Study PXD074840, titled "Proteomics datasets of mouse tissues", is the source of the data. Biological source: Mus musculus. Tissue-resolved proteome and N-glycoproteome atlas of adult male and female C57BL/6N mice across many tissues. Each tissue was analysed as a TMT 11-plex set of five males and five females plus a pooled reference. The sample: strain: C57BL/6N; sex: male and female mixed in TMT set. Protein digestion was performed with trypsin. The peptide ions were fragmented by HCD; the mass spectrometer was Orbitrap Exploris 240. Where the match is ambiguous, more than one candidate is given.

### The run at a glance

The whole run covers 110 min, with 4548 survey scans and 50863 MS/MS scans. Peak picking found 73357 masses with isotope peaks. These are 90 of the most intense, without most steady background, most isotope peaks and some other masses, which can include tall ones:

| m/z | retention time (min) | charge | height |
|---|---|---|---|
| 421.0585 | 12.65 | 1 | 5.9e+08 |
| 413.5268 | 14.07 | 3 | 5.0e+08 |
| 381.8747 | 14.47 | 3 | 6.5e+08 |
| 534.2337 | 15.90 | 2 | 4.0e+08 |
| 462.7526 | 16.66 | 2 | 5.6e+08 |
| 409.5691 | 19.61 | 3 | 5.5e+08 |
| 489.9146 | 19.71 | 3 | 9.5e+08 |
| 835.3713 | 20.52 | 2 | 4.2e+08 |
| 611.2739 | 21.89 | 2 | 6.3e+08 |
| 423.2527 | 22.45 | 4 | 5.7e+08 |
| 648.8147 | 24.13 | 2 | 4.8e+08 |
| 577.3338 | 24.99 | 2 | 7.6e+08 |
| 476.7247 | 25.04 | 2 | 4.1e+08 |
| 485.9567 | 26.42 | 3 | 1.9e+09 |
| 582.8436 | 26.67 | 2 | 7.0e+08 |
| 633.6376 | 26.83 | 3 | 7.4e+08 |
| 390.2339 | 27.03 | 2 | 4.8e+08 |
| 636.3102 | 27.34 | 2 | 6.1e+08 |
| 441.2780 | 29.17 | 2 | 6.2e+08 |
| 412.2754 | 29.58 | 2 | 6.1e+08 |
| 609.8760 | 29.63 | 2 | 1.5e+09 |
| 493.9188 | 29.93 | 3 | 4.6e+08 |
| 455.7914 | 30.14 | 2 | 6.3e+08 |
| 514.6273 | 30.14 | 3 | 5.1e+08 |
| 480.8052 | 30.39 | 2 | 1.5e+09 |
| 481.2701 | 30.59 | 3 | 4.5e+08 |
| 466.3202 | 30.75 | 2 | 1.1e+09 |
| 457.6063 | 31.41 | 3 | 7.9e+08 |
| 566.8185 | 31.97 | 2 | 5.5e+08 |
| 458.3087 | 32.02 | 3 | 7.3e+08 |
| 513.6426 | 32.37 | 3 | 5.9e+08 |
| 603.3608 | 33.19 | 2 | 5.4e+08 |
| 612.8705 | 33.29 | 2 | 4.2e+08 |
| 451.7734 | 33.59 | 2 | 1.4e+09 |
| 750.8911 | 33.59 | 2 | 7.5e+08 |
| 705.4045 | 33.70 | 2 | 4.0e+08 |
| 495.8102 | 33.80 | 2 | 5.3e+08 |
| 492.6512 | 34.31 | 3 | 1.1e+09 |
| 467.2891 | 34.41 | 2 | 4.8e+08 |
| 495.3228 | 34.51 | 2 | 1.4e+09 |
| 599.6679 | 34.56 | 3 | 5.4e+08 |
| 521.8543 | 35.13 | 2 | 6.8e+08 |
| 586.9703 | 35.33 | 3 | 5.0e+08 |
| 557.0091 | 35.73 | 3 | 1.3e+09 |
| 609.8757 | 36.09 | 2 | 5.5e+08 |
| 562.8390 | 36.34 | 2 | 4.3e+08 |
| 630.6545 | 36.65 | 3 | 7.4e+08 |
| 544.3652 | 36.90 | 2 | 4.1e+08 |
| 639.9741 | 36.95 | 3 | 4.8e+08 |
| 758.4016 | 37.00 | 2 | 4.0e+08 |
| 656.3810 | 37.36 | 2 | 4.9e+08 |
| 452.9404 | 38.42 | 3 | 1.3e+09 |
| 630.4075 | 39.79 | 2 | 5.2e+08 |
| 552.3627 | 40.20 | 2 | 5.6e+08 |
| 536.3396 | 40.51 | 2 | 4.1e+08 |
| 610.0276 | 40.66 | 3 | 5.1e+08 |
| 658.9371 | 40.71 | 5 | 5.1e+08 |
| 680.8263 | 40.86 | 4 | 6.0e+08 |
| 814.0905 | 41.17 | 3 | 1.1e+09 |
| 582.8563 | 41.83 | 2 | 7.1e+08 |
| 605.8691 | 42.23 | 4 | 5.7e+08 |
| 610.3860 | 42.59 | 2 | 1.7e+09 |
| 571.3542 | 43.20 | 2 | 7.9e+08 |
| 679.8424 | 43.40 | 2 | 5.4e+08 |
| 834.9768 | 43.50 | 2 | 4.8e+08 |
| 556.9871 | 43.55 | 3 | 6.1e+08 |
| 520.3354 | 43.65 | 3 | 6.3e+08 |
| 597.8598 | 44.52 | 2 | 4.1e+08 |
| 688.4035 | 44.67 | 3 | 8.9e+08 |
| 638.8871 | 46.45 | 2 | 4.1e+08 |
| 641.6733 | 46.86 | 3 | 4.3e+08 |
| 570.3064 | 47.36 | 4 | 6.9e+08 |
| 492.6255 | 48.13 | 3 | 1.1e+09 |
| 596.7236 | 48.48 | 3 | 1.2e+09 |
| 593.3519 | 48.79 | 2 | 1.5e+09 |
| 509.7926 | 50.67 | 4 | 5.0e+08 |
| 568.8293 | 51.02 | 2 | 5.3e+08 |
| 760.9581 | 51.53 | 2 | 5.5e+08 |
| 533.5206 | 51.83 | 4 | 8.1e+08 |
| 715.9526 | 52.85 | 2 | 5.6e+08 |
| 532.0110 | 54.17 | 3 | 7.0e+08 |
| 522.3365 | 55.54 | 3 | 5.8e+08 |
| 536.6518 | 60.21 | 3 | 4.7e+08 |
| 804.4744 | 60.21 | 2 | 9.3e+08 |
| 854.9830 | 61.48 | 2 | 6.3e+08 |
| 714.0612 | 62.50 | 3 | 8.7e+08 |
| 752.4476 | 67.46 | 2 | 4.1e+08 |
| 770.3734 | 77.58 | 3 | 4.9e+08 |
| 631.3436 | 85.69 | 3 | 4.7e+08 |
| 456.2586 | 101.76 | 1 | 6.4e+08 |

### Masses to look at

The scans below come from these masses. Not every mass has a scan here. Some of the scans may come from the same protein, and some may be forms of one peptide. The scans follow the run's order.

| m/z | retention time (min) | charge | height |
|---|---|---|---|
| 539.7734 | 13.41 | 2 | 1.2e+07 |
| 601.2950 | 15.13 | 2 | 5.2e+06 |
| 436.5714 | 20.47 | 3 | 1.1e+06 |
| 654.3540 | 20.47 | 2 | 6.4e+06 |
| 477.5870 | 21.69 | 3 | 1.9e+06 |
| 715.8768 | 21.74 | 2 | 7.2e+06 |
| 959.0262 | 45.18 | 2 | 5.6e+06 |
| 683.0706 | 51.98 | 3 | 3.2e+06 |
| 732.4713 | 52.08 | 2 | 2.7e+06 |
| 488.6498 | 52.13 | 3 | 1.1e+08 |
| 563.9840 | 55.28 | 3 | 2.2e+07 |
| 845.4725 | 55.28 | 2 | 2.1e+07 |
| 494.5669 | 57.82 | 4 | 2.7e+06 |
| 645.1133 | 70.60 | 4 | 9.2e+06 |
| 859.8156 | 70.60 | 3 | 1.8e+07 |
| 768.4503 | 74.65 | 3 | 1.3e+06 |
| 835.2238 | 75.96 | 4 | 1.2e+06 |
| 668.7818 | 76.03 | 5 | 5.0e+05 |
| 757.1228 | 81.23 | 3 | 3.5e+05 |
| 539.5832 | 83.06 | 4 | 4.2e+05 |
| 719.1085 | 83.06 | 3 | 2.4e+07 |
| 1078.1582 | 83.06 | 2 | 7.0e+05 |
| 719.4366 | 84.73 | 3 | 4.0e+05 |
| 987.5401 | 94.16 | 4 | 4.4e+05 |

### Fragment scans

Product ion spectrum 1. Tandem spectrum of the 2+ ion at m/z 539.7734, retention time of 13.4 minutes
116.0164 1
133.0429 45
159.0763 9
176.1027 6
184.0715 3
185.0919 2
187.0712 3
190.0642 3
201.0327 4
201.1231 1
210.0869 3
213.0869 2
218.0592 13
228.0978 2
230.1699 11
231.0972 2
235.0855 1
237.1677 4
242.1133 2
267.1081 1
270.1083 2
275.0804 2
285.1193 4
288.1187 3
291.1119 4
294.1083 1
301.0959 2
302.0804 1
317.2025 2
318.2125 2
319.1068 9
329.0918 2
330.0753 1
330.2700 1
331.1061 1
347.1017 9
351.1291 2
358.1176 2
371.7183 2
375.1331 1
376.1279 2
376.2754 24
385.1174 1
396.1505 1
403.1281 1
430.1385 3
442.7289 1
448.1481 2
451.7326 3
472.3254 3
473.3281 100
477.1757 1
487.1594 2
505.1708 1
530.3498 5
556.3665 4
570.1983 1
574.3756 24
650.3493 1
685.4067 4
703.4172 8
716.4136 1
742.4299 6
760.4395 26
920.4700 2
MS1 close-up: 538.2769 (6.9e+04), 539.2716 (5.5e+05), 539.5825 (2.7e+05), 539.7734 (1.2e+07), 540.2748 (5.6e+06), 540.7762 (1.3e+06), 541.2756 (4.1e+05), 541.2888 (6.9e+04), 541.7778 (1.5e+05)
Likeliest peptide: TGC(+57.02)GETPK(+229.16) (confident)
Source protein: Sarcalumenin (Srl, Q7TQ48)
Peak identities: imm(C(cam)) (133.0429); b2 (159.0763); int(GE) (187.0712); int(GC(+57.02)-CO) (190.0642); int(ET-H2O) (213.0869); int(GC(+57.02)) (218.0592); intact tag (230.1699); int(ET) (231.0972); int(GET-H2O) (270.1083); int(GC(+57.02)G) (275.0804); int(GET) (288.1187); a3 (291.1119); b3-H2O (301.0959); b3 (319.1068); int(C(+57.02)GE-H2O) (329.0918); int(C(+57.02)GE) (347.1017); b4-H2O (358.1176); y5-H2O++ (371.7183); b4 (376.1279); y1 (376.2754); int(C(+57.02)GET) (448.1481); y6-H2O++ (451.7326); y2 (473.3281); a5 (477.1757); b5-H2O (487.1594); b5 (505.1708); y3-H2O (556.3665); y3 (574.3756); y4-H2O (685.4067); y4 (703.4172); y5-H2O (742.4299); y5 (760.4395); y6 (920.4700)

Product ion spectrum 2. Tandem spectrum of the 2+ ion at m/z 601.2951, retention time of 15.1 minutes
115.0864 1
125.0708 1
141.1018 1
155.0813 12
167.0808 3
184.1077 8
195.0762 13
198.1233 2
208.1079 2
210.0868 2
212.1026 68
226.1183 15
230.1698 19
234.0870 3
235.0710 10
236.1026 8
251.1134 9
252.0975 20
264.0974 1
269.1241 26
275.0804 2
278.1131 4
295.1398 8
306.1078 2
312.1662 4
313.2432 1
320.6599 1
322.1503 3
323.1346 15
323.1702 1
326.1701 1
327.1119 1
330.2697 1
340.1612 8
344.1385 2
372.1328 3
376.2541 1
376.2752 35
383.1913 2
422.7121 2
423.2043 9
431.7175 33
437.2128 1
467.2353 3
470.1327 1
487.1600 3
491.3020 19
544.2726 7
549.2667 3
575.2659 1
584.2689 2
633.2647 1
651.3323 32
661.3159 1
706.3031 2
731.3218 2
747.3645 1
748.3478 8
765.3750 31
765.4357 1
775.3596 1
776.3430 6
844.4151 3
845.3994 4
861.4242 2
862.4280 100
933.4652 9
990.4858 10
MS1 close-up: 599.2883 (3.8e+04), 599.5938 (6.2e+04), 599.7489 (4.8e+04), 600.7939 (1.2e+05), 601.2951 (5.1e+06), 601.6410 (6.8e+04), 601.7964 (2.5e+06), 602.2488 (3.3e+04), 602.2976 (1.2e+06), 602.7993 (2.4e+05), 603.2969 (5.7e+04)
Likeliest peptide: NPGAPNC(+57.02)DK(+229.16) (confident)
Source protein: Sarcalumenin (Srl, Q7TQ48)
Peak identities: int(PG) (155.0813); a2 (184.1077); b2-NH3 (195.0762); b2 (212.1026); int(PGA) (226.1183); intact tag (230.1698); b3-H2O (251.1134); b3-NH3 (252.0975); b3 (269.1241); int(NC(+57.02)) (275.0804); a4 (312.1662); b4-H2O (322.1503); b4-NH3 (323.1346); int(PGAP) (323.1702); b4 (340.1612); int(PNC(+57.02)) (372.1328); y1 (376.2752); y4++ (383.1913); y5-H2O++ (422.7121); y5-NH3++ (423.2043); y5++ (431.7175); b5 (437.2128); y6++ (467.2353); int(PNC(+57.02)D) (487.1600); y2 (491.3020); y8++ (544.2726); y3 (651.3323); y4-H2O (747.3645); y4-NH3 (748.3478); y4 (765.3750); y5-H2O (844.4151); y5-NH3 (845.3994); y5 (862.4280); y6 (933.4652); y7 (990.4858)

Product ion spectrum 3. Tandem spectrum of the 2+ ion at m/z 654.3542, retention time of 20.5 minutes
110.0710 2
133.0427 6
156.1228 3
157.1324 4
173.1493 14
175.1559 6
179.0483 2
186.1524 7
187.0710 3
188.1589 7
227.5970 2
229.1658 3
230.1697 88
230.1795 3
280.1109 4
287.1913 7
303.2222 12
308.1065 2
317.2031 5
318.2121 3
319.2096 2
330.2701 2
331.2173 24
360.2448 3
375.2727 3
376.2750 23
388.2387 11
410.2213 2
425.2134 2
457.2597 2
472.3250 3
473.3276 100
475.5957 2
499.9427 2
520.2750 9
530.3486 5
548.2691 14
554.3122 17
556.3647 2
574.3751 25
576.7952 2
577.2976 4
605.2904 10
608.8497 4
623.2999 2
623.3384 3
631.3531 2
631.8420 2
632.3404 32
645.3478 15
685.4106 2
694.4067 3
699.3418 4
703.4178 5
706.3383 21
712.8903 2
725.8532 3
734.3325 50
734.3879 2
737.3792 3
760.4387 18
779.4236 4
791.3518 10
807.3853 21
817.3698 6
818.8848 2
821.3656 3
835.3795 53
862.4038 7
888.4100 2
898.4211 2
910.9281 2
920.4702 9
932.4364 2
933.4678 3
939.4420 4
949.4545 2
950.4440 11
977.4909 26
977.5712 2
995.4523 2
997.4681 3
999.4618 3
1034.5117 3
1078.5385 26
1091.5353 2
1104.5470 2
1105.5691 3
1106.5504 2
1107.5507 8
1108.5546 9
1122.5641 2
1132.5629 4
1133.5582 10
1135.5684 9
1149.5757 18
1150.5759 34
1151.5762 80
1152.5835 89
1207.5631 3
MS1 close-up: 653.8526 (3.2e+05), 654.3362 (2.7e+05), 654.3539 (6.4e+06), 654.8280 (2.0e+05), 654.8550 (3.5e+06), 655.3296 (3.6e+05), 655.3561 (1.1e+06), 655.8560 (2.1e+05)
Compared with scan 1, the neutral mass is about 229.16 Da heavier. The peaks in common include scan 1's y1, y2, y3, y4, y5 and y6. Shifted by that mass: scan 1's b2 to 388.2387, b3 to 548.2691, b4 to 605.2904, b5 to 734.3325.
Likeliest peptide: (+229.16)-TGC(+57.02)GETPK(+229.16) (confident)
Source protein: Sarcalumenin (Srl, Q7TQ48)
Peak identities: imm(C(cam)) (133.0427); intact tag (230.1697); a1 (303.2222); b1 (331.2173); a2 (360.2448); y1 (376.2750); b2 (388.2387); y2 (473.3276); a3 (520.2750); b3 (548.2691); y3-H2O (556.3647); y3 (574.3751); a4 (577.2976); b4 (605.2904); parent-H2O++ (645.3478); y4-H2O (685.4106); y4 (703.4178); a5 (706.3383); b5 (734.3325); y5 (760.4387); a6 (807.3853); b6-H2O (817.3698); b6 (835.3795); y6 (920.4702); b7 (932.4364); y7 (977.4909)

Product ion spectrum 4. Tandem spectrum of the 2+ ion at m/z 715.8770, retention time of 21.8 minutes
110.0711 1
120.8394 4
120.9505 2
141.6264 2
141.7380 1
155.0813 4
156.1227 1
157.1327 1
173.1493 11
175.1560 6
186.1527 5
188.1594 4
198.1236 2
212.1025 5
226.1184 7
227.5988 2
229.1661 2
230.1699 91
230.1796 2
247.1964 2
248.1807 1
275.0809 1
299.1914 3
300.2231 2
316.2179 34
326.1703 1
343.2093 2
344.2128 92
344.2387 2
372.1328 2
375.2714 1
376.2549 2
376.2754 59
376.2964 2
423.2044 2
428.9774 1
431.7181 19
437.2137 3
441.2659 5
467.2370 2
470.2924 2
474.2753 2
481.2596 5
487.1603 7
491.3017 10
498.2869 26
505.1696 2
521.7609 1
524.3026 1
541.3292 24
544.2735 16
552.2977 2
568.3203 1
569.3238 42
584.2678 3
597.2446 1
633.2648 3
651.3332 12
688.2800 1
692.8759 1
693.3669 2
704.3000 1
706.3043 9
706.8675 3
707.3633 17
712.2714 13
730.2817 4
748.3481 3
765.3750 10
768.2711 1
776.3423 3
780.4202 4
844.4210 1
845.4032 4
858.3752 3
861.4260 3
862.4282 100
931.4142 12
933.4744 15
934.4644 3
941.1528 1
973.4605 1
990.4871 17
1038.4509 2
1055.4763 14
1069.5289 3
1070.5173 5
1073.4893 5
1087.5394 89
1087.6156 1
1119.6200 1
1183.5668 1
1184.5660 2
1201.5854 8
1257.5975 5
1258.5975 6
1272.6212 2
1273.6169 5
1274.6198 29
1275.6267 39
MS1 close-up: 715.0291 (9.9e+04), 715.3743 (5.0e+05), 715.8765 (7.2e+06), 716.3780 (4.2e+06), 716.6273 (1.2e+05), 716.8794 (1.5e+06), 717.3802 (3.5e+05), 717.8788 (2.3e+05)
Compared with scan 2, this peptide measures about 229.16 Da heavier. Shared peaks include scan 2's y2, y3, y4, y5, y5++, y6++, y7 and y8++. Shifted by that mass: that scan's b2 to 441.2659, b3 to 498.2869, b4 to 569.3238.
Likeliest peptide: (+229.16)-NPGAPNC(+57.02)DK(+229.16) (confident)
Source protein: Sarcalumenin (Srl, Q7TQ48)
Peak identities: int(PG) (155.0813); int(PN) (212.1025); int(PGA) (226.1184); intact tag (230.1699); int(NC(+57.02)) (275.0809); a1 (316.2179); b1 (344.2128); int(PNC(+57.02)) (372.1328); y1 (376.2754); y5-NH3++ (423.2044); y5++ (431.7181); int(PGAPN) (437.2137); b2 (441.2659); y6++ (467.2370); a3 (470.2924); y2-NH3 (474.2753); b3-NH3 (481.2596); int(PNC(+57.02)D) (487.1603); y2 (491.3017); b3 (498.2869); a4 (541.3292); y8++ (544.2735); b4-NH3 (552.2977); b4 (569.3238); int(PGAPNC(+57.02)) (597.2446); y3 (651.3332); parent-H2O++ (706.8675); parent-NH3++ (707.3633); y4-NH3 (748.3481); y4 (765.3750); b6 (780.4202); y5-H2O (844.4210); y5-NH3 (845.4032); y5 (862.4282); y7-NH3 (973.4605); y7 (990.4871); b8-NH3 (1038.4509); b8 (1055.4763); y8-H2O (1069.5289); y8-NH3 (1070.5173); y8 (1087.5394)

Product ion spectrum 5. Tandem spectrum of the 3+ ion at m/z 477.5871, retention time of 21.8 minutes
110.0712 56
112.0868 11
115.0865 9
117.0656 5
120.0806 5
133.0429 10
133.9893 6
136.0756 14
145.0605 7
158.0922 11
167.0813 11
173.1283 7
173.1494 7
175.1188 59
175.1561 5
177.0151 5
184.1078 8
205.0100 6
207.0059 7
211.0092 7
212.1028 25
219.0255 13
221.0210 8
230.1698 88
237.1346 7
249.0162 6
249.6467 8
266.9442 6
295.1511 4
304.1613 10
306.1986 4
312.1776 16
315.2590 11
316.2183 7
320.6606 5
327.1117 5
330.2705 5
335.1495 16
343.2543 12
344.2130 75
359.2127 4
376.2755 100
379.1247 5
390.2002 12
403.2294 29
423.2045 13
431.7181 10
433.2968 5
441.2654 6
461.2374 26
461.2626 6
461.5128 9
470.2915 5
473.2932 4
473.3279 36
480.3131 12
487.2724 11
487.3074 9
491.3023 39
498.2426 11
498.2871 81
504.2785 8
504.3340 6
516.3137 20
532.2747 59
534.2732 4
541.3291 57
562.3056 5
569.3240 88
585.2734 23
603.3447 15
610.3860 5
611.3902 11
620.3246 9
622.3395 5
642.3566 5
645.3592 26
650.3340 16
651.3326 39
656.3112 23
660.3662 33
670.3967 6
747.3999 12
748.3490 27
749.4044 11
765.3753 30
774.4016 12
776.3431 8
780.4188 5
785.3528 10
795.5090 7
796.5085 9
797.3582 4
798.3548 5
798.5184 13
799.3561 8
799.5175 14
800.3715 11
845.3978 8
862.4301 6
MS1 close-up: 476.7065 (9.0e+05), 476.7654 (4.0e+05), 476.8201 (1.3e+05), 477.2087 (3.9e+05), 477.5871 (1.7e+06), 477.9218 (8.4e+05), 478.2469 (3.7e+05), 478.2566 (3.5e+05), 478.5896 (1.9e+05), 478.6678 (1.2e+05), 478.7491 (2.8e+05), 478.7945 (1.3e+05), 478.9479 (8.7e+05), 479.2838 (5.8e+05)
Same neutral mass as scan 4, at another charge and at about the same time. Shared peaks include that scan's b4, b6, y1, y2, y3, y4, y5 and y5++.
Likeliest peptide: (+229.16)-NPGAPNC(+57.02)DK(+229.16) (confident)
Source protein: Sarcalumenin (Srl, Q7TQ48)
Peak identities: imm(C(cam)) (133.0429); intact tag (230.1698); a1 (316.2183); b1 (344.2130); y1 (376.2755); y5-NH3++ (423.2045); y5++ (431.7181); b2 (441.2654); a3 (470.2915); y2-H2O (473.2932); y2 (491.3023); b3 (498.2871); a4 (541.3291); b4 (569.3240); y3 (651.3326); y4-NH3 (748.3490); y4 (765.3753); b6 (780.4188); y5-NH3 (845.3978); y5 (862.4301)

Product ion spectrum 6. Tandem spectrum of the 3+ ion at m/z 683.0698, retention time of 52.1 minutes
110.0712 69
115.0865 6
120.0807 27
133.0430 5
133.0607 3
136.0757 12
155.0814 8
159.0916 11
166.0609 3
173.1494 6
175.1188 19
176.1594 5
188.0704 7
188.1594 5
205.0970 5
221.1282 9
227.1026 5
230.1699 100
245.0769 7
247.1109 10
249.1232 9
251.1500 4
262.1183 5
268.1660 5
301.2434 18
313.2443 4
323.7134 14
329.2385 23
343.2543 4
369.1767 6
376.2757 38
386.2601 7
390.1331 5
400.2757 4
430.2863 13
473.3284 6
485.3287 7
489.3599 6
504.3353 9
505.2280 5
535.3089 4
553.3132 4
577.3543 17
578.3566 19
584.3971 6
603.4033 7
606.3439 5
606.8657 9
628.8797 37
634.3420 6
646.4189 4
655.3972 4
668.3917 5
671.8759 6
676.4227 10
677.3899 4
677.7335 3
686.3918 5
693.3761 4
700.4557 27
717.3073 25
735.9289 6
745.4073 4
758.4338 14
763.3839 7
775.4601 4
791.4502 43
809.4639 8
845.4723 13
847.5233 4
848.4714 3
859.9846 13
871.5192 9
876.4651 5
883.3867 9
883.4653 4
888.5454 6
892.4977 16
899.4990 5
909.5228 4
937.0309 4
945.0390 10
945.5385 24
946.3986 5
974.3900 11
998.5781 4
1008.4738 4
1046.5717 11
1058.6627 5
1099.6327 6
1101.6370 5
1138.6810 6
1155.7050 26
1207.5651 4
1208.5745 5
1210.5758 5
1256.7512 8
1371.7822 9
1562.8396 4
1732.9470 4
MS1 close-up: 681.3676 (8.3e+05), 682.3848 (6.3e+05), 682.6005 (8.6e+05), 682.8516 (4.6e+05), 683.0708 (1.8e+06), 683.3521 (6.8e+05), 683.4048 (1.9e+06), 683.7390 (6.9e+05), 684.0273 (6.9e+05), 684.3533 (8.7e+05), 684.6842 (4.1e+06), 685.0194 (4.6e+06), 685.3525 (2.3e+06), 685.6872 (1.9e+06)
Likeliest peptide: (+229.16)-VTFVDTPGIIENRK(+229.16) (confident)
Source protein: Sarcalumenin (Srl, Q7TQ48)
Peak identities: imm(F) (120.0807); intact tag (230.1699); int(PGI) (268.1660); a1 (301.2434); y3++ (323.7134); b1 (329.2385); y1 (376.2757); b2 (430.2863); b3 (577.3543); y8++ (578.3566); y9++ (628.8797); y3 (646.4189); b4 (676.4227); parent-NH3+++ (677.3899); y10++ (686.3918); y11++ (735.9289); y4-NH3 (758.4338); y4 (775.4601); b5 (791.4502); y12++ (809.4639); y13++ (859.9846); y5-NH3 (871.5192); y5 (888.5454); b6 (892.4977); b8 (1046.5717); y8-NH3 (1138.6810); y8 (1155.7050); y9 (1256.7512); y10 (1371.7822)

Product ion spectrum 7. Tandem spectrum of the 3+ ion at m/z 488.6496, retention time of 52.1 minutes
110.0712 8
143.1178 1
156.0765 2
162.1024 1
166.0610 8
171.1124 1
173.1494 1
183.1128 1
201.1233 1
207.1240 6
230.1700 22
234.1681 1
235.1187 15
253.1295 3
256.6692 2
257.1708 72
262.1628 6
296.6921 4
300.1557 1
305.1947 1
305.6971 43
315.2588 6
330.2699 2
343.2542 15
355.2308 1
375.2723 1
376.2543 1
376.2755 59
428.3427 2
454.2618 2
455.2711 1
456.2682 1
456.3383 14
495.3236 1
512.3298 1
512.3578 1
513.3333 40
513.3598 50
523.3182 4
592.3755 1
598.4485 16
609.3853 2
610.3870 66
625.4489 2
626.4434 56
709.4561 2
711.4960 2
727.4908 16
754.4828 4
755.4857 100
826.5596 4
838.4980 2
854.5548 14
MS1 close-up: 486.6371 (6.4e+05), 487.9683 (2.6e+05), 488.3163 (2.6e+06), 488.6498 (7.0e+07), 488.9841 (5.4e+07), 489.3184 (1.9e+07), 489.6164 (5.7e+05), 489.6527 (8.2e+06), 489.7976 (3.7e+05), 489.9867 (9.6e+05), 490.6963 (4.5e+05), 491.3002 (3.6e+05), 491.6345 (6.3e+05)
Likeliest peptide: (+229.16)-LIGIEVPHK(+229.16) (confident)
Source protein: Sarcalumenin (Srl, Q7TQ48)
Peak identities: imm(H) (110.0712); int(IG-CO) (143.1178); int(IG) (171.1124); int(PH-CO) (207.1240); intact tag (230.1700); int(PH) (235.1187); y2++ (257.1708); int(GIE) (300.1557); y3++ (305.6971); a1 (315.2588); b1 (343.2542); y4++ (355.2308); y1 (376.2755); a2 (428.3427); b2 (456.3383); y2-H2O (495.3236); y2 (513.3333); b3 (513.3598); y3-H2O (592.3755); a4 (598.4485); y3 (610.3870); b4 (626.4434); y4 (709.4561); a5 (727.4908); b5 (755.4857); a6 (826.5596); y5 (838.4980); b6 (854.5548)

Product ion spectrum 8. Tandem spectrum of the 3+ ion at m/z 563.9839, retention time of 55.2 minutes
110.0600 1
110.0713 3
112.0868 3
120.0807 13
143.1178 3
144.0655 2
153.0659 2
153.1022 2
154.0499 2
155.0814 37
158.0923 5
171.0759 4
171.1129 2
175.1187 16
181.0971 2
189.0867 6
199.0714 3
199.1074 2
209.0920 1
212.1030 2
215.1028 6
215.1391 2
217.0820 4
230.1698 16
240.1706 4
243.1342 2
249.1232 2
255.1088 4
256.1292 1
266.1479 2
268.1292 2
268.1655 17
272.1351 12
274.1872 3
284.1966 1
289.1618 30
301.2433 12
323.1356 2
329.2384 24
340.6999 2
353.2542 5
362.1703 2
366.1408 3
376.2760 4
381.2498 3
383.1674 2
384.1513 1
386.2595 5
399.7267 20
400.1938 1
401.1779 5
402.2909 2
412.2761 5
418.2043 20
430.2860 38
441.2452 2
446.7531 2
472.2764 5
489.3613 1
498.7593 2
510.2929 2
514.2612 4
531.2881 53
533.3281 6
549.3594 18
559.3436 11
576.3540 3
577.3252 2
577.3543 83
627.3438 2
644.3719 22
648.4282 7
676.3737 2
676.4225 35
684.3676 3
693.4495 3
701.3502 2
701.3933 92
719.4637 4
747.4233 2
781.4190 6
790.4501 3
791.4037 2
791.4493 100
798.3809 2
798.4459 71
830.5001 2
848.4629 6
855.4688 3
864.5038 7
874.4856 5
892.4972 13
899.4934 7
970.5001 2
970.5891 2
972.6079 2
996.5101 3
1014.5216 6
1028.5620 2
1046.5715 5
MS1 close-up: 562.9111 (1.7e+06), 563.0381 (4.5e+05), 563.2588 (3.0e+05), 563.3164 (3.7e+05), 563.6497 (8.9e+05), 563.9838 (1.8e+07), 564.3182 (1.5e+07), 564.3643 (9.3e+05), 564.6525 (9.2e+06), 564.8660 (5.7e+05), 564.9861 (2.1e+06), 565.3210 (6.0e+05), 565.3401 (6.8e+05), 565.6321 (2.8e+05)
Against scan 6, the neutral mass is about 357.26 Da lighter. The peaks in common include scan 6's b1, b2, b3, b4, b5, b6 and b8. Moved by the same mass, divided by the ion's charge: scan 6's y3 to 289.1618 (y2 here), y4 to 418.2043 (y3 here), y5 to 531.2881 (y4 here), y8 to 798.4459 (y7 here), y8++ to 399.7267 (y7++ here).
Likeliest peptide: (+229.16)-VTFVDTPGIIENR (confident)
Source protein: Sarcalumenin (Srl, Q7TQ48)
Peak identities: imm(R-NH3) (112.0868); imm(F) (120.0807); int(GI-CO) (143.1178); int(PG) (155.0814); y1-NH3 (158.0923); int(GI) (171.1129); y1 (175.1187); int(TP-H2O) (181.0971); int(DT-CO) (189.0867); int(DT-H2O) (199.0714); int(TP) (199.1074); int(VD) (215.1028); int(IE-CO) (215.1391); int(DT) (217.0820); intact tag (230.1698); int(IE) (243.1342); int(TF) (249.1232); int(TPG) (256.1292); y4++ (266.1479); int(PGI) (268.1655); y2-NH3 (272.1351); int(GII) (284.1966); y2 (289.1618); a1 (301.2433); b1 (329.2384); int(FVD) (362.1703); int(PGII) (381.2498); y7++ (399.7267); y3-H2O (400.1938); y3-NH3 (401.1779); a2 (402.2909); b2-H2O (412.2761); y3 (418.2043); b2 (430.2860); y8-H2O++ (441.2452); y9-H2O++ (498.7593); int(PGIIE) (510.2929); y4-NH3 (514.2612); y4 (531.2881); a3 (549.3594); b3-H2O (559.3436); b3 (577.3543); y5-NH3 (627.3438); y5 (644.3719); a4 (648.4282); b4 (676.4225); y6-NH3 (684.3676); y6 (701.3933); y7-NH3 (781.4190); b5 (791.4493); y7 (798.4459); a6 (864.5038); b6-H2O (874.4856); b6 (892.4972); y8 (899.4934); y9-H2O (996.5101); y9 (1014.5216); b8-H2O (1028.5620); b8 (1046.5715)

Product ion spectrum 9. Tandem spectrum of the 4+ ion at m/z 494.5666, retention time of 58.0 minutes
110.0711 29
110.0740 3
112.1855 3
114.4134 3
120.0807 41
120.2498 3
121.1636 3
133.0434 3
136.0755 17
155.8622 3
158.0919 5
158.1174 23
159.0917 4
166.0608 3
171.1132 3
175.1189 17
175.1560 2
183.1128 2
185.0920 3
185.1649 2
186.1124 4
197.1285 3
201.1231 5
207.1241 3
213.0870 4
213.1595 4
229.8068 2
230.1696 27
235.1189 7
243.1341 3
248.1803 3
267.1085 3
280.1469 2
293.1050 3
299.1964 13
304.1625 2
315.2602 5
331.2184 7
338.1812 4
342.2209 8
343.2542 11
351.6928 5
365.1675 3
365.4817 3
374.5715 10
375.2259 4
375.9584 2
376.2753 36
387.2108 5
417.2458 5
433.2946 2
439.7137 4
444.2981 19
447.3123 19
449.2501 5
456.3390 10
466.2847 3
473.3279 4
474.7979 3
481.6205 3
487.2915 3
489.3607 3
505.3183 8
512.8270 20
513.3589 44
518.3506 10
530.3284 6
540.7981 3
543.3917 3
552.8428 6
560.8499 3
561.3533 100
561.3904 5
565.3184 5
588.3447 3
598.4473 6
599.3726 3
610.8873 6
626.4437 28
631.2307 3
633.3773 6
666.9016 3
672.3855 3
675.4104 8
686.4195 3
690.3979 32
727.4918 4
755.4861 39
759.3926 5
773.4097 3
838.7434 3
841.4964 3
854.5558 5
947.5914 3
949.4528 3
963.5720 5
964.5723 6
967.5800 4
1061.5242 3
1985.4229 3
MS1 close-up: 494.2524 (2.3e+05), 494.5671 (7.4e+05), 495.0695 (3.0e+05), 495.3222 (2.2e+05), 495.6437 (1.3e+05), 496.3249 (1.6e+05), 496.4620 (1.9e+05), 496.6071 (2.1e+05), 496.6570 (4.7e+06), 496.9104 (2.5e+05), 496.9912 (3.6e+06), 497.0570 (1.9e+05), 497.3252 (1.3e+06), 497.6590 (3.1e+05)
Compared with scan 7, this peptide measures about 511.31 Da heavier. Shared peaks include scan 7's b1, b2, b3, b4, b5 and b6. Moved by the same mass, divided by the ion's charge: scan 7's y2++ to 512.8270 (y6++ here), y3++ to 561.3533 (y7++ here), y4++ to 610.8873 (y8++ here).
Likeliest peptide: (+229.16)-LIGIEVPHK(+229.16)LLER (confident)
Source protein: Sarcalumenin (Srl, Q7TQ48)
Peak identities: imm(H) (110.0711); y1-NH3 (158.0919); int(IG) (171.1132); y1 (175.1189); int(VP) (197.1285); int(PH-CO) (207.1241); intact tag (230.1696); int(PH) (235.1189); int(IE) (243.1341); y2 (304.1625); a1 (315.2602); y6+++ (342.2209); b1 (343.2542); y7+++ (374.5715); y3 (417.2458); y5++ (444.2981); b2 (456.3390); y6++ (512.8270); b3 (513.3589); y4 (530.3284); y7-NH3++ (552.8428); y7++ (561.3533); a4 (598.4473); y8++ (610.8873); b4 (626.4437); y9-NH3++ (666.9016); y9++ (675.4104); a5 (727.4918); b5 (755.4861); b6 (854.5558); int(PHK(+229.16)LLE) (947.5914)

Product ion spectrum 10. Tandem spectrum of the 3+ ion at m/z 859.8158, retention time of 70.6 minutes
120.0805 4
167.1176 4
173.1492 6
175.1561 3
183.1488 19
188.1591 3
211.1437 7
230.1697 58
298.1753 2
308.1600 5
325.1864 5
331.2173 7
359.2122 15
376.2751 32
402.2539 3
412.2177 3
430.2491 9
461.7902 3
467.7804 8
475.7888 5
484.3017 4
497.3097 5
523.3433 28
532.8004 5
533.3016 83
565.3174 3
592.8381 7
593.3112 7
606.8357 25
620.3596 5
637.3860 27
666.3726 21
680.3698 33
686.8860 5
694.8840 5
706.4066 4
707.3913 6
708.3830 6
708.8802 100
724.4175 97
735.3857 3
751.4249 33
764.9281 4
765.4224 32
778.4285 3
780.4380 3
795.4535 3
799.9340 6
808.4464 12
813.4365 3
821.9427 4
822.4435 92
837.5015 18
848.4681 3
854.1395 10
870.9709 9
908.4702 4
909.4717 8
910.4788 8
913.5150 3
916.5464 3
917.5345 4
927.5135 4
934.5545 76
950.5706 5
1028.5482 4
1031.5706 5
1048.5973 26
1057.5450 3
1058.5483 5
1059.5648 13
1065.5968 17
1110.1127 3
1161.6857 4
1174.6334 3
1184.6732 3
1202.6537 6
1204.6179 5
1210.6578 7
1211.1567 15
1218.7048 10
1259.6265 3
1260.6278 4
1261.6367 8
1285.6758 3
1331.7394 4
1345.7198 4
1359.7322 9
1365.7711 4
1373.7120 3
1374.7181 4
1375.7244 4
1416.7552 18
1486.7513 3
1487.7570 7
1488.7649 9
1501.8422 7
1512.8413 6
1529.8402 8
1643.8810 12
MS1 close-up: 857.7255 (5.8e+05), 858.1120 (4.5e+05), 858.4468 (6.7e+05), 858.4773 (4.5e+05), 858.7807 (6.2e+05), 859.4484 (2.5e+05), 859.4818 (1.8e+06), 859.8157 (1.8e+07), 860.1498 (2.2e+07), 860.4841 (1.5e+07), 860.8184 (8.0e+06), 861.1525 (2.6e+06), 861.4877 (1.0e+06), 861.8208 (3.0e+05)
Likeliest peptide: (+229.16)-EAYK(+229.16)DFFGINPISNFK(+229.16) (confident)
Source protein: Sarcalumenin (Srl, Q7TQ48)
Peak identities: imm(F) (120.0805); int(PI-CO) (183.1488); int(PI) (211.1437); intact tag (230.1697); int(PIS) (298.1753); int(INP) (325.1864); a1 (331.2173); b1 (359.2122); y1 (376.2751); a2 (402.2539); int(NPIS) (412.2177); b2 (430.2491); y6++ (467.7804); b4++ (475.7888); y2 (523.3433); b5++ (533.3016); a3 (565.3174); b3 (593.3112); b6++ (606.8357); y3-NH3 (620.3596); y3 (637.3860); b7++ (680.3698); y4-H2O (706.4066); y4-NH3 (707.3913); b8++ (708.8802); y4 (724.4175); b9++ (765.4224); b10-H2O++ (813.4365); b10++ (822.4435); y5 (837.5015); parent-NH3+++ (854.1395); b11++ (870.9709); y6-H2O (916.5464); y6-NH3 (917.5345); b12++ (927.5135); y6 (934.5545); b4 (950.5706); y7-NH3 (1031.5706); y7 (1048.5973); b5 (1065.5968); y15++ (1110.1127); y8 (1161.6857); y9 (1218.7048); a7 (1331.7394); b7 (1359.7322); y10 (1365.7711); b8 (1416.7552); a9 (1501.8422); y11 (1512.8413); b9 (1529.8402); b10 (1643.8810)

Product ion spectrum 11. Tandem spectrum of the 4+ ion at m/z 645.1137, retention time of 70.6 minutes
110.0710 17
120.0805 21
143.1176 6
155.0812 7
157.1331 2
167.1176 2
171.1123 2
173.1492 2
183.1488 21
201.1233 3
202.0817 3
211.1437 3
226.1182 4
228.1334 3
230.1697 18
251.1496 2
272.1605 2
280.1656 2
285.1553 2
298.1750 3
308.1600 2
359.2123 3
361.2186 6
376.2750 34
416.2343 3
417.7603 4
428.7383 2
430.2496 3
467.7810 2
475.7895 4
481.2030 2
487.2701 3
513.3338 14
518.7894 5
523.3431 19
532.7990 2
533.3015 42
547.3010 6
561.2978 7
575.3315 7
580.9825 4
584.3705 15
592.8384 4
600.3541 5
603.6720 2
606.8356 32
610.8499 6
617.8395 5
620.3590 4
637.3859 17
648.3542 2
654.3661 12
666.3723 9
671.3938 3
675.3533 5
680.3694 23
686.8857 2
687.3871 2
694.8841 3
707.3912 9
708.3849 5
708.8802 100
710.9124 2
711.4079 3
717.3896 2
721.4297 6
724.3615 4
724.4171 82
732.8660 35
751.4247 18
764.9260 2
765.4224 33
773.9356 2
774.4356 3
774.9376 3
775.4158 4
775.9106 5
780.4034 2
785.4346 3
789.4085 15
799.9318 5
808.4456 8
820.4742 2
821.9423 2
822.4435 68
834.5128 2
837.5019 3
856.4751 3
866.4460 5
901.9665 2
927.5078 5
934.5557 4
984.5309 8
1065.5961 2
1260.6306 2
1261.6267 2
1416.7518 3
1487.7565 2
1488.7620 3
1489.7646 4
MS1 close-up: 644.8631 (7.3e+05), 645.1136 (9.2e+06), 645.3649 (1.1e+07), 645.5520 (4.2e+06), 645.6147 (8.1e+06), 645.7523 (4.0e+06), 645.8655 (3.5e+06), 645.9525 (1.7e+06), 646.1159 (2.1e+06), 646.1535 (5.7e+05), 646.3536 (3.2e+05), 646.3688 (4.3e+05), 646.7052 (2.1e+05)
Same neutral mass as scan 10, in a different charge state and at about the same time. Recurring here: that scan's b12++, y1, y2, y3, y4, y5, y6 and y6++.
Likeliest peptide: (+229.16)-EAYK(+229.16)DFFGINPISNFK(+229.16) (confident)
Source protein: Sarcalumenin (Srl, Q7TQ48)
Peak identities: imm(F) (120.0805); int(GI-CO) (143.1176); int(GI) (171.1123); int(PI-CO) (183.1488); int(IS) (201.1233); int(SN) (202.0817); int(PI) (211.1437); int(IN) (228.1334); intact tag (230.1697); int(PIS-H2O) (280.1656); int(GIN) (285.1553); int(PIS) (298.1750); b1 (359.2123); y1 (376.2750); b2 (430.2496); y6++ (467.7810); b4++ (475.7895); y2 (523.3431); b5++ (533.3015); b6++ (606.8356); y3-NH3 (620.3590); y3 (637.3859); b7++ (680.3694); y4-NH3 (707.3912); b8++ (708.8802); y4 (724.4171); b9++ (765.4224); y5-NH3 (820.4742); b10++ (822.4435); y5 (837.5019); b12++ (927.5078); y6 (934.5557); b5 (1065.5961); b8 (1416.7518)

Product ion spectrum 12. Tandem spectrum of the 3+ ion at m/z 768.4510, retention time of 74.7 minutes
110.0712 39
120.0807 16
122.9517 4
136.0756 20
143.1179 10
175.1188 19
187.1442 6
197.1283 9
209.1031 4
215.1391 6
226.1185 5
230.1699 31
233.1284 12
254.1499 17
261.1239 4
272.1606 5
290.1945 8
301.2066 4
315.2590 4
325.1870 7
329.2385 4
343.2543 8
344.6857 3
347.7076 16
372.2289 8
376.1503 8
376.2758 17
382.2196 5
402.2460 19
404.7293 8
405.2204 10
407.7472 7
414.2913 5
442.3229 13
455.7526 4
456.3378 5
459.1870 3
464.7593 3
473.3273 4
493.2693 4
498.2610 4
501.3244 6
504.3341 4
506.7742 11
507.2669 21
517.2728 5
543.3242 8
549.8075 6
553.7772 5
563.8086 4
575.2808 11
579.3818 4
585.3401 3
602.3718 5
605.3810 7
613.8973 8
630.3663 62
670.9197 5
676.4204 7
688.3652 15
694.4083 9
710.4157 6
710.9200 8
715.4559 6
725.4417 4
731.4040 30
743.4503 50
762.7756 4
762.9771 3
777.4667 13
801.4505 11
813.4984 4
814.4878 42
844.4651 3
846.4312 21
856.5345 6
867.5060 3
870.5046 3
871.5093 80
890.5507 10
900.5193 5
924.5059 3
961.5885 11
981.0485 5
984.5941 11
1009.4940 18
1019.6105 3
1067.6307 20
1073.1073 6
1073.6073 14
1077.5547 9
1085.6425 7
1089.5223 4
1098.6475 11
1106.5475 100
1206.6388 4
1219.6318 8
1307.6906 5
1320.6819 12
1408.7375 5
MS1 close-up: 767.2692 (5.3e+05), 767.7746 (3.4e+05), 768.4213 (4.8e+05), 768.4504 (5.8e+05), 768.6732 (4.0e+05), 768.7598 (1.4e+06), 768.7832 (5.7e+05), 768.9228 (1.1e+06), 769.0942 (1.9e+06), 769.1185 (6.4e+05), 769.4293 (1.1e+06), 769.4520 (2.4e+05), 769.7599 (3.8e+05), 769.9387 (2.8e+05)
Likeliest peptide: (+229.16)-IILNK(+229.16)ADNLATQMLMR (probable)
Source protein: Sarcalumenin (Srl, Q7TQ48)
Peak identities: y1 (175.1188); intact tag (230.1699); a1 (315.2590); b1 (343.2543); b2 (456.3378); b7-NH3++ (605.3810); b7++ (613.8973); b8++ (670.9197); parent-NH3+++ (762.7756); b10++ (762.9771); b11++ (813.4984); y14++ (924.5059); y15++ (981.0485); y9 (1077.5547)
Probably co-isolated: (+229.16)-ALSEIAGITLPYDTLDQVR (3+, m/z 768.76): y3 (402.2460); b2 (414.2913); b3 (501.3244); y4 (517.2728); b4 (630.3663); y6 (731.4040); b5 (743.4503); b6 (814.4878); y7 (846.4312); b7 (871.5093); b8 (984.5941); y8 (1009.4940); b9 (1085.6425); y9 (1106.5475); y10 (1219.6318); y11 (1320.6819)

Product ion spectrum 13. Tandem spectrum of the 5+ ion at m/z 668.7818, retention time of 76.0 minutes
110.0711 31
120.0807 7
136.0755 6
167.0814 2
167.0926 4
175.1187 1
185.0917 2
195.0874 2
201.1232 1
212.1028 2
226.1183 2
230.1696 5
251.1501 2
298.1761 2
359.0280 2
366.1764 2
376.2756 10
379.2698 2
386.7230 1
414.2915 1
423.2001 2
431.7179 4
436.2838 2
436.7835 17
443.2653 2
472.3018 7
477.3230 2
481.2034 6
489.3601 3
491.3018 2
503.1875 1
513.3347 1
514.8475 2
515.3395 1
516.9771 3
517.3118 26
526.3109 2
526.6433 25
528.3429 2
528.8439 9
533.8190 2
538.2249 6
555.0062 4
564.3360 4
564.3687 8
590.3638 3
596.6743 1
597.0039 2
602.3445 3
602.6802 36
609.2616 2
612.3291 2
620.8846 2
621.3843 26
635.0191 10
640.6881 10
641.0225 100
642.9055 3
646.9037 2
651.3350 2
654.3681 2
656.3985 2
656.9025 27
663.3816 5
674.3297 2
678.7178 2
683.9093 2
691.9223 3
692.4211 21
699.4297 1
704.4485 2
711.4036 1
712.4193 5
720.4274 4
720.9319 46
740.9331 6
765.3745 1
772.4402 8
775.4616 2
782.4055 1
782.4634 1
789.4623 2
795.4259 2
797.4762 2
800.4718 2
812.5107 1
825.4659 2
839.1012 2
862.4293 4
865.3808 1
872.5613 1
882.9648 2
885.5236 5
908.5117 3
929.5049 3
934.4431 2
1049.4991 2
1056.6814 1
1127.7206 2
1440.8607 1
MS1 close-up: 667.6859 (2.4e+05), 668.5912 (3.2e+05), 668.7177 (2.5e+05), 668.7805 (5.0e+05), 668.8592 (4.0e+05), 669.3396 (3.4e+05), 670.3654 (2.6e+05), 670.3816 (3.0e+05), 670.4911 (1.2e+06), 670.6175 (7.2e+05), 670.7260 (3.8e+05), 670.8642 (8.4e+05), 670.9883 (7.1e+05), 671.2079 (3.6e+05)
Likeliest peptide: (+229.16)-AITQELPSLLGSIGLGK(+229.16)NPGAPNC(+57.02)DK(+229.16) picked at isotope +2 (probable)
Source protein: Sarcalumenin (Srl, Q7TQ48)
Peak identities: intact tag (230.1696); y1 (376.2756); b2 (414.2915); y5-NH3++ (423.2001); y5++ (431.7179); y2 (491.3018); b3 (515.3395); y3 (651.3350); y4 (765.3745); b5 (772.4402); y5 (862.4293); b6 (885.5236)

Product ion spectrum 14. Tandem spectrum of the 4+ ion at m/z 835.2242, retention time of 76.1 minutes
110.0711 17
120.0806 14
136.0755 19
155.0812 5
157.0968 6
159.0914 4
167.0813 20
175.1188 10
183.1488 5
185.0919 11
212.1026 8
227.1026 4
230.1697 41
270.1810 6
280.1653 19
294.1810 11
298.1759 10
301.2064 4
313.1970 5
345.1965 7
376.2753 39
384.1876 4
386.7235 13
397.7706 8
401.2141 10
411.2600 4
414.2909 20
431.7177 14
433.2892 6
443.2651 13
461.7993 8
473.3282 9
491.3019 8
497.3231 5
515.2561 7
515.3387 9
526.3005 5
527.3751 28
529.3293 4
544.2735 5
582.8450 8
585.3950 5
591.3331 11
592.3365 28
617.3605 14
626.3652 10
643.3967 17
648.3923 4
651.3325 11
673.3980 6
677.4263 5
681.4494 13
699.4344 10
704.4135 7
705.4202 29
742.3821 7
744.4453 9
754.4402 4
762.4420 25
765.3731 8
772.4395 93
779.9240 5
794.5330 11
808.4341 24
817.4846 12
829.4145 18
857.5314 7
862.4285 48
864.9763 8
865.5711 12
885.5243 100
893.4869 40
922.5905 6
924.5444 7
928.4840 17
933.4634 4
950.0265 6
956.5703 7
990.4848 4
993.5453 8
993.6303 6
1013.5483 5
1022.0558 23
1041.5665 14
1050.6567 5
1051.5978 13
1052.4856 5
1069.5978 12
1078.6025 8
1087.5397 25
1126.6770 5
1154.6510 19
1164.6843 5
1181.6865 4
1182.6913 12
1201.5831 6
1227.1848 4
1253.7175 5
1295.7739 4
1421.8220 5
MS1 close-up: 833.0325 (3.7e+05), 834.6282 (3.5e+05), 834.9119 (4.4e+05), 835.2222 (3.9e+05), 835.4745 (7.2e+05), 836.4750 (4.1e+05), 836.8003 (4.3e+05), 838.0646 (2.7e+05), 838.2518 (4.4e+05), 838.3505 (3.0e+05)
Relative to scan 5, the neutral mass is about 1907.13 Da heavier. Shared peaks include scan 5's y1, y2, y3, y4, y5 and y5++.
Likeliest peptide: (+229.16)-AITQELPSLLGSIGLGK(+229.16)NPGAPNC(+57.02)DK(+229.16) (confident)
Source protein: Sarcalumenin (Srl, Q7TQ48)
Peak identities: int(PG) (155.0812); int(PS-CO) (157.0968); int(PS-H2O) (167.0813); int(PS) (185.0919); int(NP) (212.1026); intact tag (230.1697); int(LPS-H2O) (280.1653); int(LPS) (298.1759); b1 (301.2064); y1 (376.2753); int(LPSL) (411.2600); b2 (414.2909); y5++ (431.7177); y2 (491.3019); b3-H2O (497.3231); b3 (515.3387); int(GK(+229.16)N) (529.3293); y8++ (544.2735); int(GLGK(+229.16)) (585.3950); b4-NH3 (626.3652); b4 (643.3967); y3 (651.3325); a5 (744.4453); y4 (765.3731); b5 (772.4395); y10++ (779.9240); y11++ (808.4341); a6 (857.5314); y5 (862.4285); y12++ (864.9763); b6 (885.5243); y13++ (893.4869); y6 (933.4634); y14++ (950.0265); y7 (990.4848); y15++ (993.5453); y16-NH3++ (1013.5483); y16++ (1022.0558); b8-H2O (1051.5978); y17++ (1078.6025); y8 (1087.5397); b9-H2O (1164.6843); b9 (1182.6913); y9 (1201.5831); y20++ (1227.1848); b10 (1295.7739); b12-H2O (1421.8220)
Probably co-isolated: (+229.16)-IAIPGLAGAGNSVLLVSNLNPER (3+, m/z 835.48): y1 (175.1188); y3 (401.2141); y4 (515.2561); b3 (527.3751); b5 (681.4494); y6 (742.3821); b6 (794.5330); y7 (829.4145); b7 (865.5711); b8 (922.5905); y8 (928.4840); b9 (993.6303); y9 (1041.5665); b10 (1050.6567); y10 (1154.6510); y11 (1253.7175)

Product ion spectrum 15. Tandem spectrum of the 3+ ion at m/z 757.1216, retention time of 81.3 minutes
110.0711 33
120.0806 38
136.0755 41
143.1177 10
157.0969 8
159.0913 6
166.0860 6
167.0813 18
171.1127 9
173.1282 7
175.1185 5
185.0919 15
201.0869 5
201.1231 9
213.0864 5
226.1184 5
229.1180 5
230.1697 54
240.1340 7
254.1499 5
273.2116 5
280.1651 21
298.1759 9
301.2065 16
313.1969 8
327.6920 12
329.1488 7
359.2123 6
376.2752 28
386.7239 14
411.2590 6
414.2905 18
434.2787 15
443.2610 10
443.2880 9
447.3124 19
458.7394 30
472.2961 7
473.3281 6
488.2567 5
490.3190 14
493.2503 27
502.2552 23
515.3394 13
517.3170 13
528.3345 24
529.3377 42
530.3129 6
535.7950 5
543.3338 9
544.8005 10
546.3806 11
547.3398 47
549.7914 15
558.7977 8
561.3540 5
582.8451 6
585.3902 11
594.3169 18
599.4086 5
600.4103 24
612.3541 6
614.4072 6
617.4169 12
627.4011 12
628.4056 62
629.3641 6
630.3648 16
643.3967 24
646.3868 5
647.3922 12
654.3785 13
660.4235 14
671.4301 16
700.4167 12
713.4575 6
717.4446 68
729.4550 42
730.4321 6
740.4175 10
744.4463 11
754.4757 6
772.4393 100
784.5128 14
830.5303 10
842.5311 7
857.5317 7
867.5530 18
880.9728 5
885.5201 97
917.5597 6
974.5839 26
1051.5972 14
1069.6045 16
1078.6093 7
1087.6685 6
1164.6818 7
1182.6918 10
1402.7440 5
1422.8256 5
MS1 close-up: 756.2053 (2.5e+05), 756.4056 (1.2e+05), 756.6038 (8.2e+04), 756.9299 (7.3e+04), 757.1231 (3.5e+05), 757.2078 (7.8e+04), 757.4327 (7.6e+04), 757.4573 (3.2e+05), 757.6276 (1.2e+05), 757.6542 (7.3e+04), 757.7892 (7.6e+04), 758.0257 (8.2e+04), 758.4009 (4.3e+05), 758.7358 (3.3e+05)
Relative to scan 14, the neutral mass is about 1068.52 Da lighter. Recurring here: scan 14's b1, b2, b3, b4, b5, b6 and b9.
Likeliest peptide: (+229.16)-AITQELPSLLGSIGLGK(+229.16)N (confident)
Source protein: Sarcalumenin (Srl, Q7TQ48)
Peak identities: intact tag (230.1697); a1 (273.2116); int(LPS-H2O) (280.1651); int(LPS) (298.1759); b1 (301.2065); int(LPSL) (411.2590); b2 (414.2905); y2 (490.3190); b3 (515.3394); y3-NH3 (530.3129); y3 (547.3398); int(GLGK(+229.16)) (585.3902); b4 (643.3967); y4 (660.4235); y5-NH3 (700.4167); y5 (717.4446); a5 (744.4463); b5 (772.4393); y6 (830.5303); a6 (857.5317); b6 (885.5201); y7 (917.5597); y8 (974.5839); b8-H2O (1051.5972); b8 (1069.6045); y9 (1087.6685); b9-H2O (1164.6818); b9 (1182.6918)

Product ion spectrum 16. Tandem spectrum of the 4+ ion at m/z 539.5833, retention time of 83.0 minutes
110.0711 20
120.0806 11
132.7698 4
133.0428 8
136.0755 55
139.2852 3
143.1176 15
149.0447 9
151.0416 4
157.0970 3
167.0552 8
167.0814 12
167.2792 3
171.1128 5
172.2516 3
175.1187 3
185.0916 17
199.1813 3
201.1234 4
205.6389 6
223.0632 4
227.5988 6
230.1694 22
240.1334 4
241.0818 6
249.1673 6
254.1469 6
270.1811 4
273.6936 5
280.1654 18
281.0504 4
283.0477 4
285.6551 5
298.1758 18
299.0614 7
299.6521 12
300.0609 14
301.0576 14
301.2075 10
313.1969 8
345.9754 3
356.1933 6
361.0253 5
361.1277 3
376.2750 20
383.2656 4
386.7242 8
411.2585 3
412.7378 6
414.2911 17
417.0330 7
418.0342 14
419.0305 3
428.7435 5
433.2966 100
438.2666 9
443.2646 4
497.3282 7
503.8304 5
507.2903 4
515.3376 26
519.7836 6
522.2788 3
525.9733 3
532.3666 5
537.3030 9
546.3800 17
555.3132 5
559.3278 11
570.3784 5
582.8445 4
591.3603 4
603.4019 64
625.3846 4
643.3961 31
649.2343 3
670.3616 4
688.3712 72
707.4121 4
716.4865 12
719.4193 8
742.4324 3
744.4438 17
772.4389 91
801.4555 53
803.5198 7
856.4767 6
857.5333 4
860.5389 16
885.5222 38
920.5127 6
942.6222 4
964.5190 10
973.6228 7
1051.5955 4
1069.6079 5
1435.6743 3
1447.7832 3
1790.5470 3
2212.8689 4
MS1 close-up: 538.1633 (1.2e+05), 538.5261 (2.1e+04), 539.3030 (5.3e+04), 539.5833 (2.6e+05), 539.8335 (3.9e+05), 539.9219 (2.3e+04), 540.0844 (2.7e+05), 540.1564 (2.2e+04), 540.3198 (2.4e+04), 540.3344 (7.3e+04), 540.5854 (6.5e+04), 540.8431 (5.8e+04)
Compared with scan 15, the neutral mass is about 114.04 Da lighter. Shared peaks include that scan's b1, b2, b3, b4, b5, b6 and b8. Shifted by that mass: scan 15's y2 to 376.2750 (y1 here), y3 to 433.2966 (y2 here), y4 to 546.3800 (y3 here), y5 to 603.4019 (y4 here), y6 to 716.4865 (y5 here).
Likeliest peptide: (+229.16)-AITQELPSLLGSIGLGK(+229.16) (confident)
Source protein: Sarcalumenin (Srl, Q7TQ48)
Peak identities: int(LG-CO) (143.1176); int(PS-CO) (157.0970); int(PS-H2O) (167.0814); int(LG) (171.1128); int(PS) (185.0916); int(SL) (201.1234); intact tag (230.1694); y3++ (273.6936); int(LPS-H2O) (280.1654); int(LPS) (298.1758); b1 (301.2075); y1 (376.2750); int(LPSL) (411.2585); b2 (414.2911); y2 (433.2966); b3-H2O (497.3282); b3 (515.3376); y3 (546.3800); int(PSLLGS) (555.3132); y4 (603.4019); b4-H2O (625.3846); b4 (643.3961); y5 (716.4865); a5 (744.4438); b5 (772.4389); y6 (803.5198); a6 (857.5333); y7 (860.5389); b6 (885.5222); y8 (973.6228); b8-H2O (1051.5955); b8 (1069.6079)

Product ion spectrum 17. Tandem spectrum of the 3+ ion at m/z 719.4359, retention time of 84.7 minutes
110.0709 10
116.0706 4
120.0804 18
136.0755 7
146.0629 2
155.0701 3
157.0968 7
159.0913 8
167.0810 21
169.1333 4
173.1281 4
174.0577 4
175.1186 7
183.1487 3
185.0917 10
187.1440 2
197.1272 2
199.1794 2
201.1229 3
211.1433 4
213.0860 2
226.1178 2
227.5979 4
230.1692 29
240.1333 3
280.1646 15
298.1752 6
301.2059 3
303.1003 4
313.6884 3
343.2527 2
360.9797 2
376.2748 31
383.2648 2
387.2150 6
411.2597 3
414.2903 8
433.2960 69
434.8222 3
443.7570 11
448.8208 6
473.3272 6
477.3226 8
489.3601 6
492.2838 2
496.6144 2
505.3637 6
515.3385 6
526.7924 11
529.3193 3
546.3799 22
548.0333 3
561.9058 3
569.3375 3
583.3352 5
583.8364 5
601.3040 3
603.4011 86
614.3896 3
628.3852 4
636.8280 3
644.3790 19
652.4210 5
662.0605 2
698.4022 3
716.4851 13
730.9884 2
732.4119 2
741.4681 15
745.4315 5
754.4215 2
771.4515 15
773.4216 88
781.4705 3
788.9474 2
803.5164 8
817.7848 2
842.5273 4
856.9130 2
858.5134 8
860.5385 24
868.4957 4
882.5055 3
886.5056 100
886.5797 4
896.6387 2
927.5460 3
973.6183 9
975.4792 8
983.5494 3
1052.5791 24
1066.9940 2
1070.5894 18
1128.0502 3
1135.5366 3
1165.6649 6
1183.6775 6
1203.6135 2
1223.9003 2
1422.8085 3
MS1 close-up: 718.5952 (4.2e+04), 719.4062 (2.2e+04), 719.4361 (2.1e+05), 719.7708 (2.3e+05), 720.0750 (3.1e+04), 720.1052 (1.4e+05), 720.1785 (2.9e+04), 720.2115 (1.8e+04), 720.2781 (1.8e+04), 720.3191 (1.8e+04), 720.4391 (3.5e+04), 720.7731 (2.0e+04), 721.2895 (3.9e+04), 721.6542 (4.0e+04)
Compared with scan 16, this peptide measures about 0.98 Da heavier. The peaks in common include scan 16's y1, y2, y3, y4, y5, y6, y7 and y8. Shifted by that mass: that scan's b4 to 644.3790, b5 to 773.4216, b6 to 886.5056, b8 to 1070.5894.
Likeliest peptide: (+229.16)-AITQ(+0.98)ELPSLLGSIGLGK(+229.16) (confident)
Source protein: Sarcalumenin (Srl, Q7TQ48)
Peak identities: int(PS-CO) (157.0968); int(PS-H2O) (167.0810); int(SL-CO) (173.1281); int(LP-CO) (183.1487); int(PS) (185.0917); int(SL) (201.1229); int(LP) (211.1433); intact tag (230.1692); int(LPS-H2O) (280.1646); int(LPS) (298.1752); b1 (301.2059); y1 (376.2748); int(LPSL) (411.2597); b2 (414.2903); y2 (433.2960); b3 (515.3385); y3 (546.3799); y4 (603.4011); b4 (644.3790); y5 (716.4851); a5 (745.4315); b5 (773.4216); y6 (803.5164); y7-H2O (842.5273); a6 (858.5134); y7 (860.5385); b6-H2O (868.4957); b6 (886.5056); y8 (973.6183); b7 (983.5494); b8-H2O (1052.5791); b8 (1070.5894); b9-H2O (1165.6649); b9 (1183.6775); b12-H2O (1422.8085)

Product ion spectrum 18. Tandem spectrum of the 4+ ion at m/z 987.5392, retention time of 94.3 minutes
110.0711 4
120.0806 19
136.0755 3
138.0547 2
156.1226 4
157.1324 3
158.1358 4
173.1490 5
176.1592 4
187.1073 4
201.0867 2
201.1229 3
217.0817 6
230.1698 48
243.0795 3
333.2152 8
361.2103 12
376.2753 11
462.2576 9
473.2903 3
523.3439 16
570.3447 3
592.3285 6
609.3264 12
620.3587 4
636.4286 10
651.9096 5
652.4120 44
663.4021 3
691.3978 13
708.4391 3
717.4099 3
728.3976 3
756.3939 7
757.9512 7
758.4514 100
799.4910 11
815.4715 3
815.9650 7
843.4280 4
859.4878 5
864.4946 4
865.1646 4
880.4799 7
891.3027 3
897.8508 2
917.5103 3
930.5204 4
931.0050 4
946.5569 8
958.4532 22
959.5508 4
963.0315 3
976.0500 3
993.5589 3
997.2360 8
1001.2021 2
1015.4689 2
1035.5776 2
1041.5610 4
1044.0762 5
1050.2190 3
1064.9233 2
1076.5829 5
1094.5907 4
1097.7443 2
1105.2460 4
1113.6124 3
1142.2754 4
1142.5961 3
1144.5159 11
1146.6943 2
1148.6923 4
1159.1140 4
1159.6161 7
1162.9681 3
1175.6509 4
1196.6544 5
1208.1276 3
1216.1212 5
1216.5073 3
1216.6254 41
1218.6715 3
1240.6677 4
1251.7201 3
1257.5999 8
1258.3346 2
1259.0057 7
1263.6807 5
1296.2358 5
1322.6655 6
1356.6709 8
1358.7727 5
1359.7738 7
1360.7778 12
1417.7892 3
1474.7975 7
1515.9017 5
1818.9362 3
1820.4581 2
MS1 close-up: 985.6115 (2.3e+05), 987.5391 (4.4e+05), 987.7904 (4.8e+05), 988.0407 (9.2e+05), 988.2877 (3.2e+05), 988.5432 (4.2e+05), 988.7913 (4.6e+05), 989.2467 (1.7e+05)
Likeliest peptide: (+229.16)-MTFFSDGELVFK(+229.16)DIVEDPDK(+229.16)FYIFK(+229.16) (confident)
Source protein: Sarcalumenin (Srl, Q7TQ48)
Peak identities: imm(F) (120.0806); imm(Y) (136.0755); intact tag (230.1698); a1 (333.2152); b1 (361.2103); y1 (376.2753); b2 (462.2576); int(K(+229.16)D) (473.2903); y2 (523.3439); int(PDK(+229.16)) (570.3447); b3 (609.3264); int(FK(+229.16)D) (620.3587); y3 (636.4286); y6++ (652.4120); int(PDK(+229.16)F) (717.4099); a4 (728.3976); b4 (756.3939); y8++ (758.4514); y4 (799.4910); y14+++ (815.4715); y9++ (815.9650); b5 (843.4280); y15+++ (864.4946); y10++ (880.4799); b12++ (931.0050); y5 (946.5569); b6 (958.4532); int(PDK(+229.16)FYI) (993.5589); y19+++ (997.2360); b20+++ (1001.2021); b7 (1015.4689); y20+++ (1035.5776); y13++ (1044.0762); b21+++ (1050.2190); b15++ (1094.5907); y22+++ (1113.6124); b23+++ (1142.2754); b8 (1144.5159); b16++ (1159.1140); b16++ isotope (1159.6161); b17++ (1216.6254); b9 (1257.5999); y15++ (1296.2358); b19++ (1322.6655); b10 (1356.6709); y8 (1515.9017)

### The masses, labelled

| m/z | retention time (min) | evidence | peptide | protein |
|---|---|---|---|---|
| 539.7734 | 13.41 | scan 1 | TGC(+57.02)GETPK(+229.16) | Srl |
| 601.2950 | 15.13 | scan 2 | NPGAPNC(+57.02)DK(+229.16) | Srl |
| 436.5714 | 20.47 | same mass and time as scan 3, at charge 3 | (+229.16)-TGC(+57.02)GETPK(+229.16) | Srl |
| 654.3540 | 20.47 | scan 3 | (+229.16)-TGC(+57.02)GETPK(+229.16) | Srl |
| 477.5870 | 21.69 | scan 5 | (+229.16)-NPGAPNC(+57.02)DK(+229.16) | Srl |
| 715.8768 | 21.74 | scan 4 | (+229.16)-NPGAPNC(+57.02)DK(+229.16) | Srl |
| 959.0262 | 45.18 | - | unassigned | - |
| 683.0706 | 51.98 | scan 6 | (+229.16)-VTFVDTPGIIENRK(+229.16) | Srl |
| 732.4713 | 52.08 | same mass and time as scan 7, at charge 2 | (+229.16)-LIGIEVPHK(+229.16) | Srl |
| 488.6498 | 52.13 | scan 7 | (+229.16)-LIGIEVPHK(+229.16) | Srl |
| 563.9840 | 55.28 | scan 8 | (+229.16)-VTFVDTPGIIENR | Srl |
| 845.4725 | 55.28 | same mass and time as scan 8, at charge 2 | (+229.16)-VTFVDTPGIIENR | Srl |
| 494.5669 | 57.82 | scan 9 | (+229.16)-LIGIEVPHK(+229.16)LLER | Srl |
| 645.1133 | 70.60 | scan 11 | (+229.16)-EAYK(+229.16)DFFGINPISNFK(+229.16) | Srl |
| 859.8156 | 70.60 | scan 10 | (+229.16)-EAYK(+229.16)DFFGINPISNFK(+229.16) | Srl |
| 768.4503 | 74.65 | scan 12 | (+229.16)-IILNK(+229.16)ADNLATQMLMR | Srl |
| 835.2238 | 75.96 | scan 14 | (+229.16)-AITQELPSLLGSIGLGK(+229.16)NPGAPNC(+57.02)DK(+229.16) | Srl |
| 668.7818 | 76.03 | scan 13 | (+229.16)-AITQELPSLLGSIGLGK(+229.16)NPGAPNC(+57.02)DK(+229.16) picked at isotope +2 | Srl |
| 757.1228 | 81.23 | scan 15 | (+229.16)-AITQELPSLLGSIGLGK(+229.16)N | Srl |
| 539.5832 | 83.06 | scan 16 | (+229.16)-AITQELPSLLGSIGLGK(+229.16) | Srl |
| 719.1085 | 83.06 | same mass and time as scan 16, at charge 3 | (+229.16)-AITQELPSLLGSIGLGK(+229.16) | Srl |
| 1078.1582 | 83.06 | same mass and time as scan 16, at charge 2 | (+229.16)-AITQELPSLLGSIGLGK(+229.16) | Srl |
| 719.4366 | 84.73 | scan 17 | (+229.16)-AITQ(+0.98)ELPSLLGSIGLGK(+229.16) | Srl |
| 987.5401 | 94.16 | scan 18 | (+229.16)-MTFFSDGELVFK(+229.16)DIVEDPDK(+229.16)FYIFK(+229.16) | Srl |

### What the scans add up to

- Scans 1, 2, 3, 4, 5, 6, 7, 8, 9, 10, 11, 12, 13, 14, 15, 16, 17 and 18: 12 peptides of Sarcalumenin (Srl, Q7TQ48). These scans cover residues 172-198, 251-266, 357-381, 398-413 and 433-466 of its 472 residues.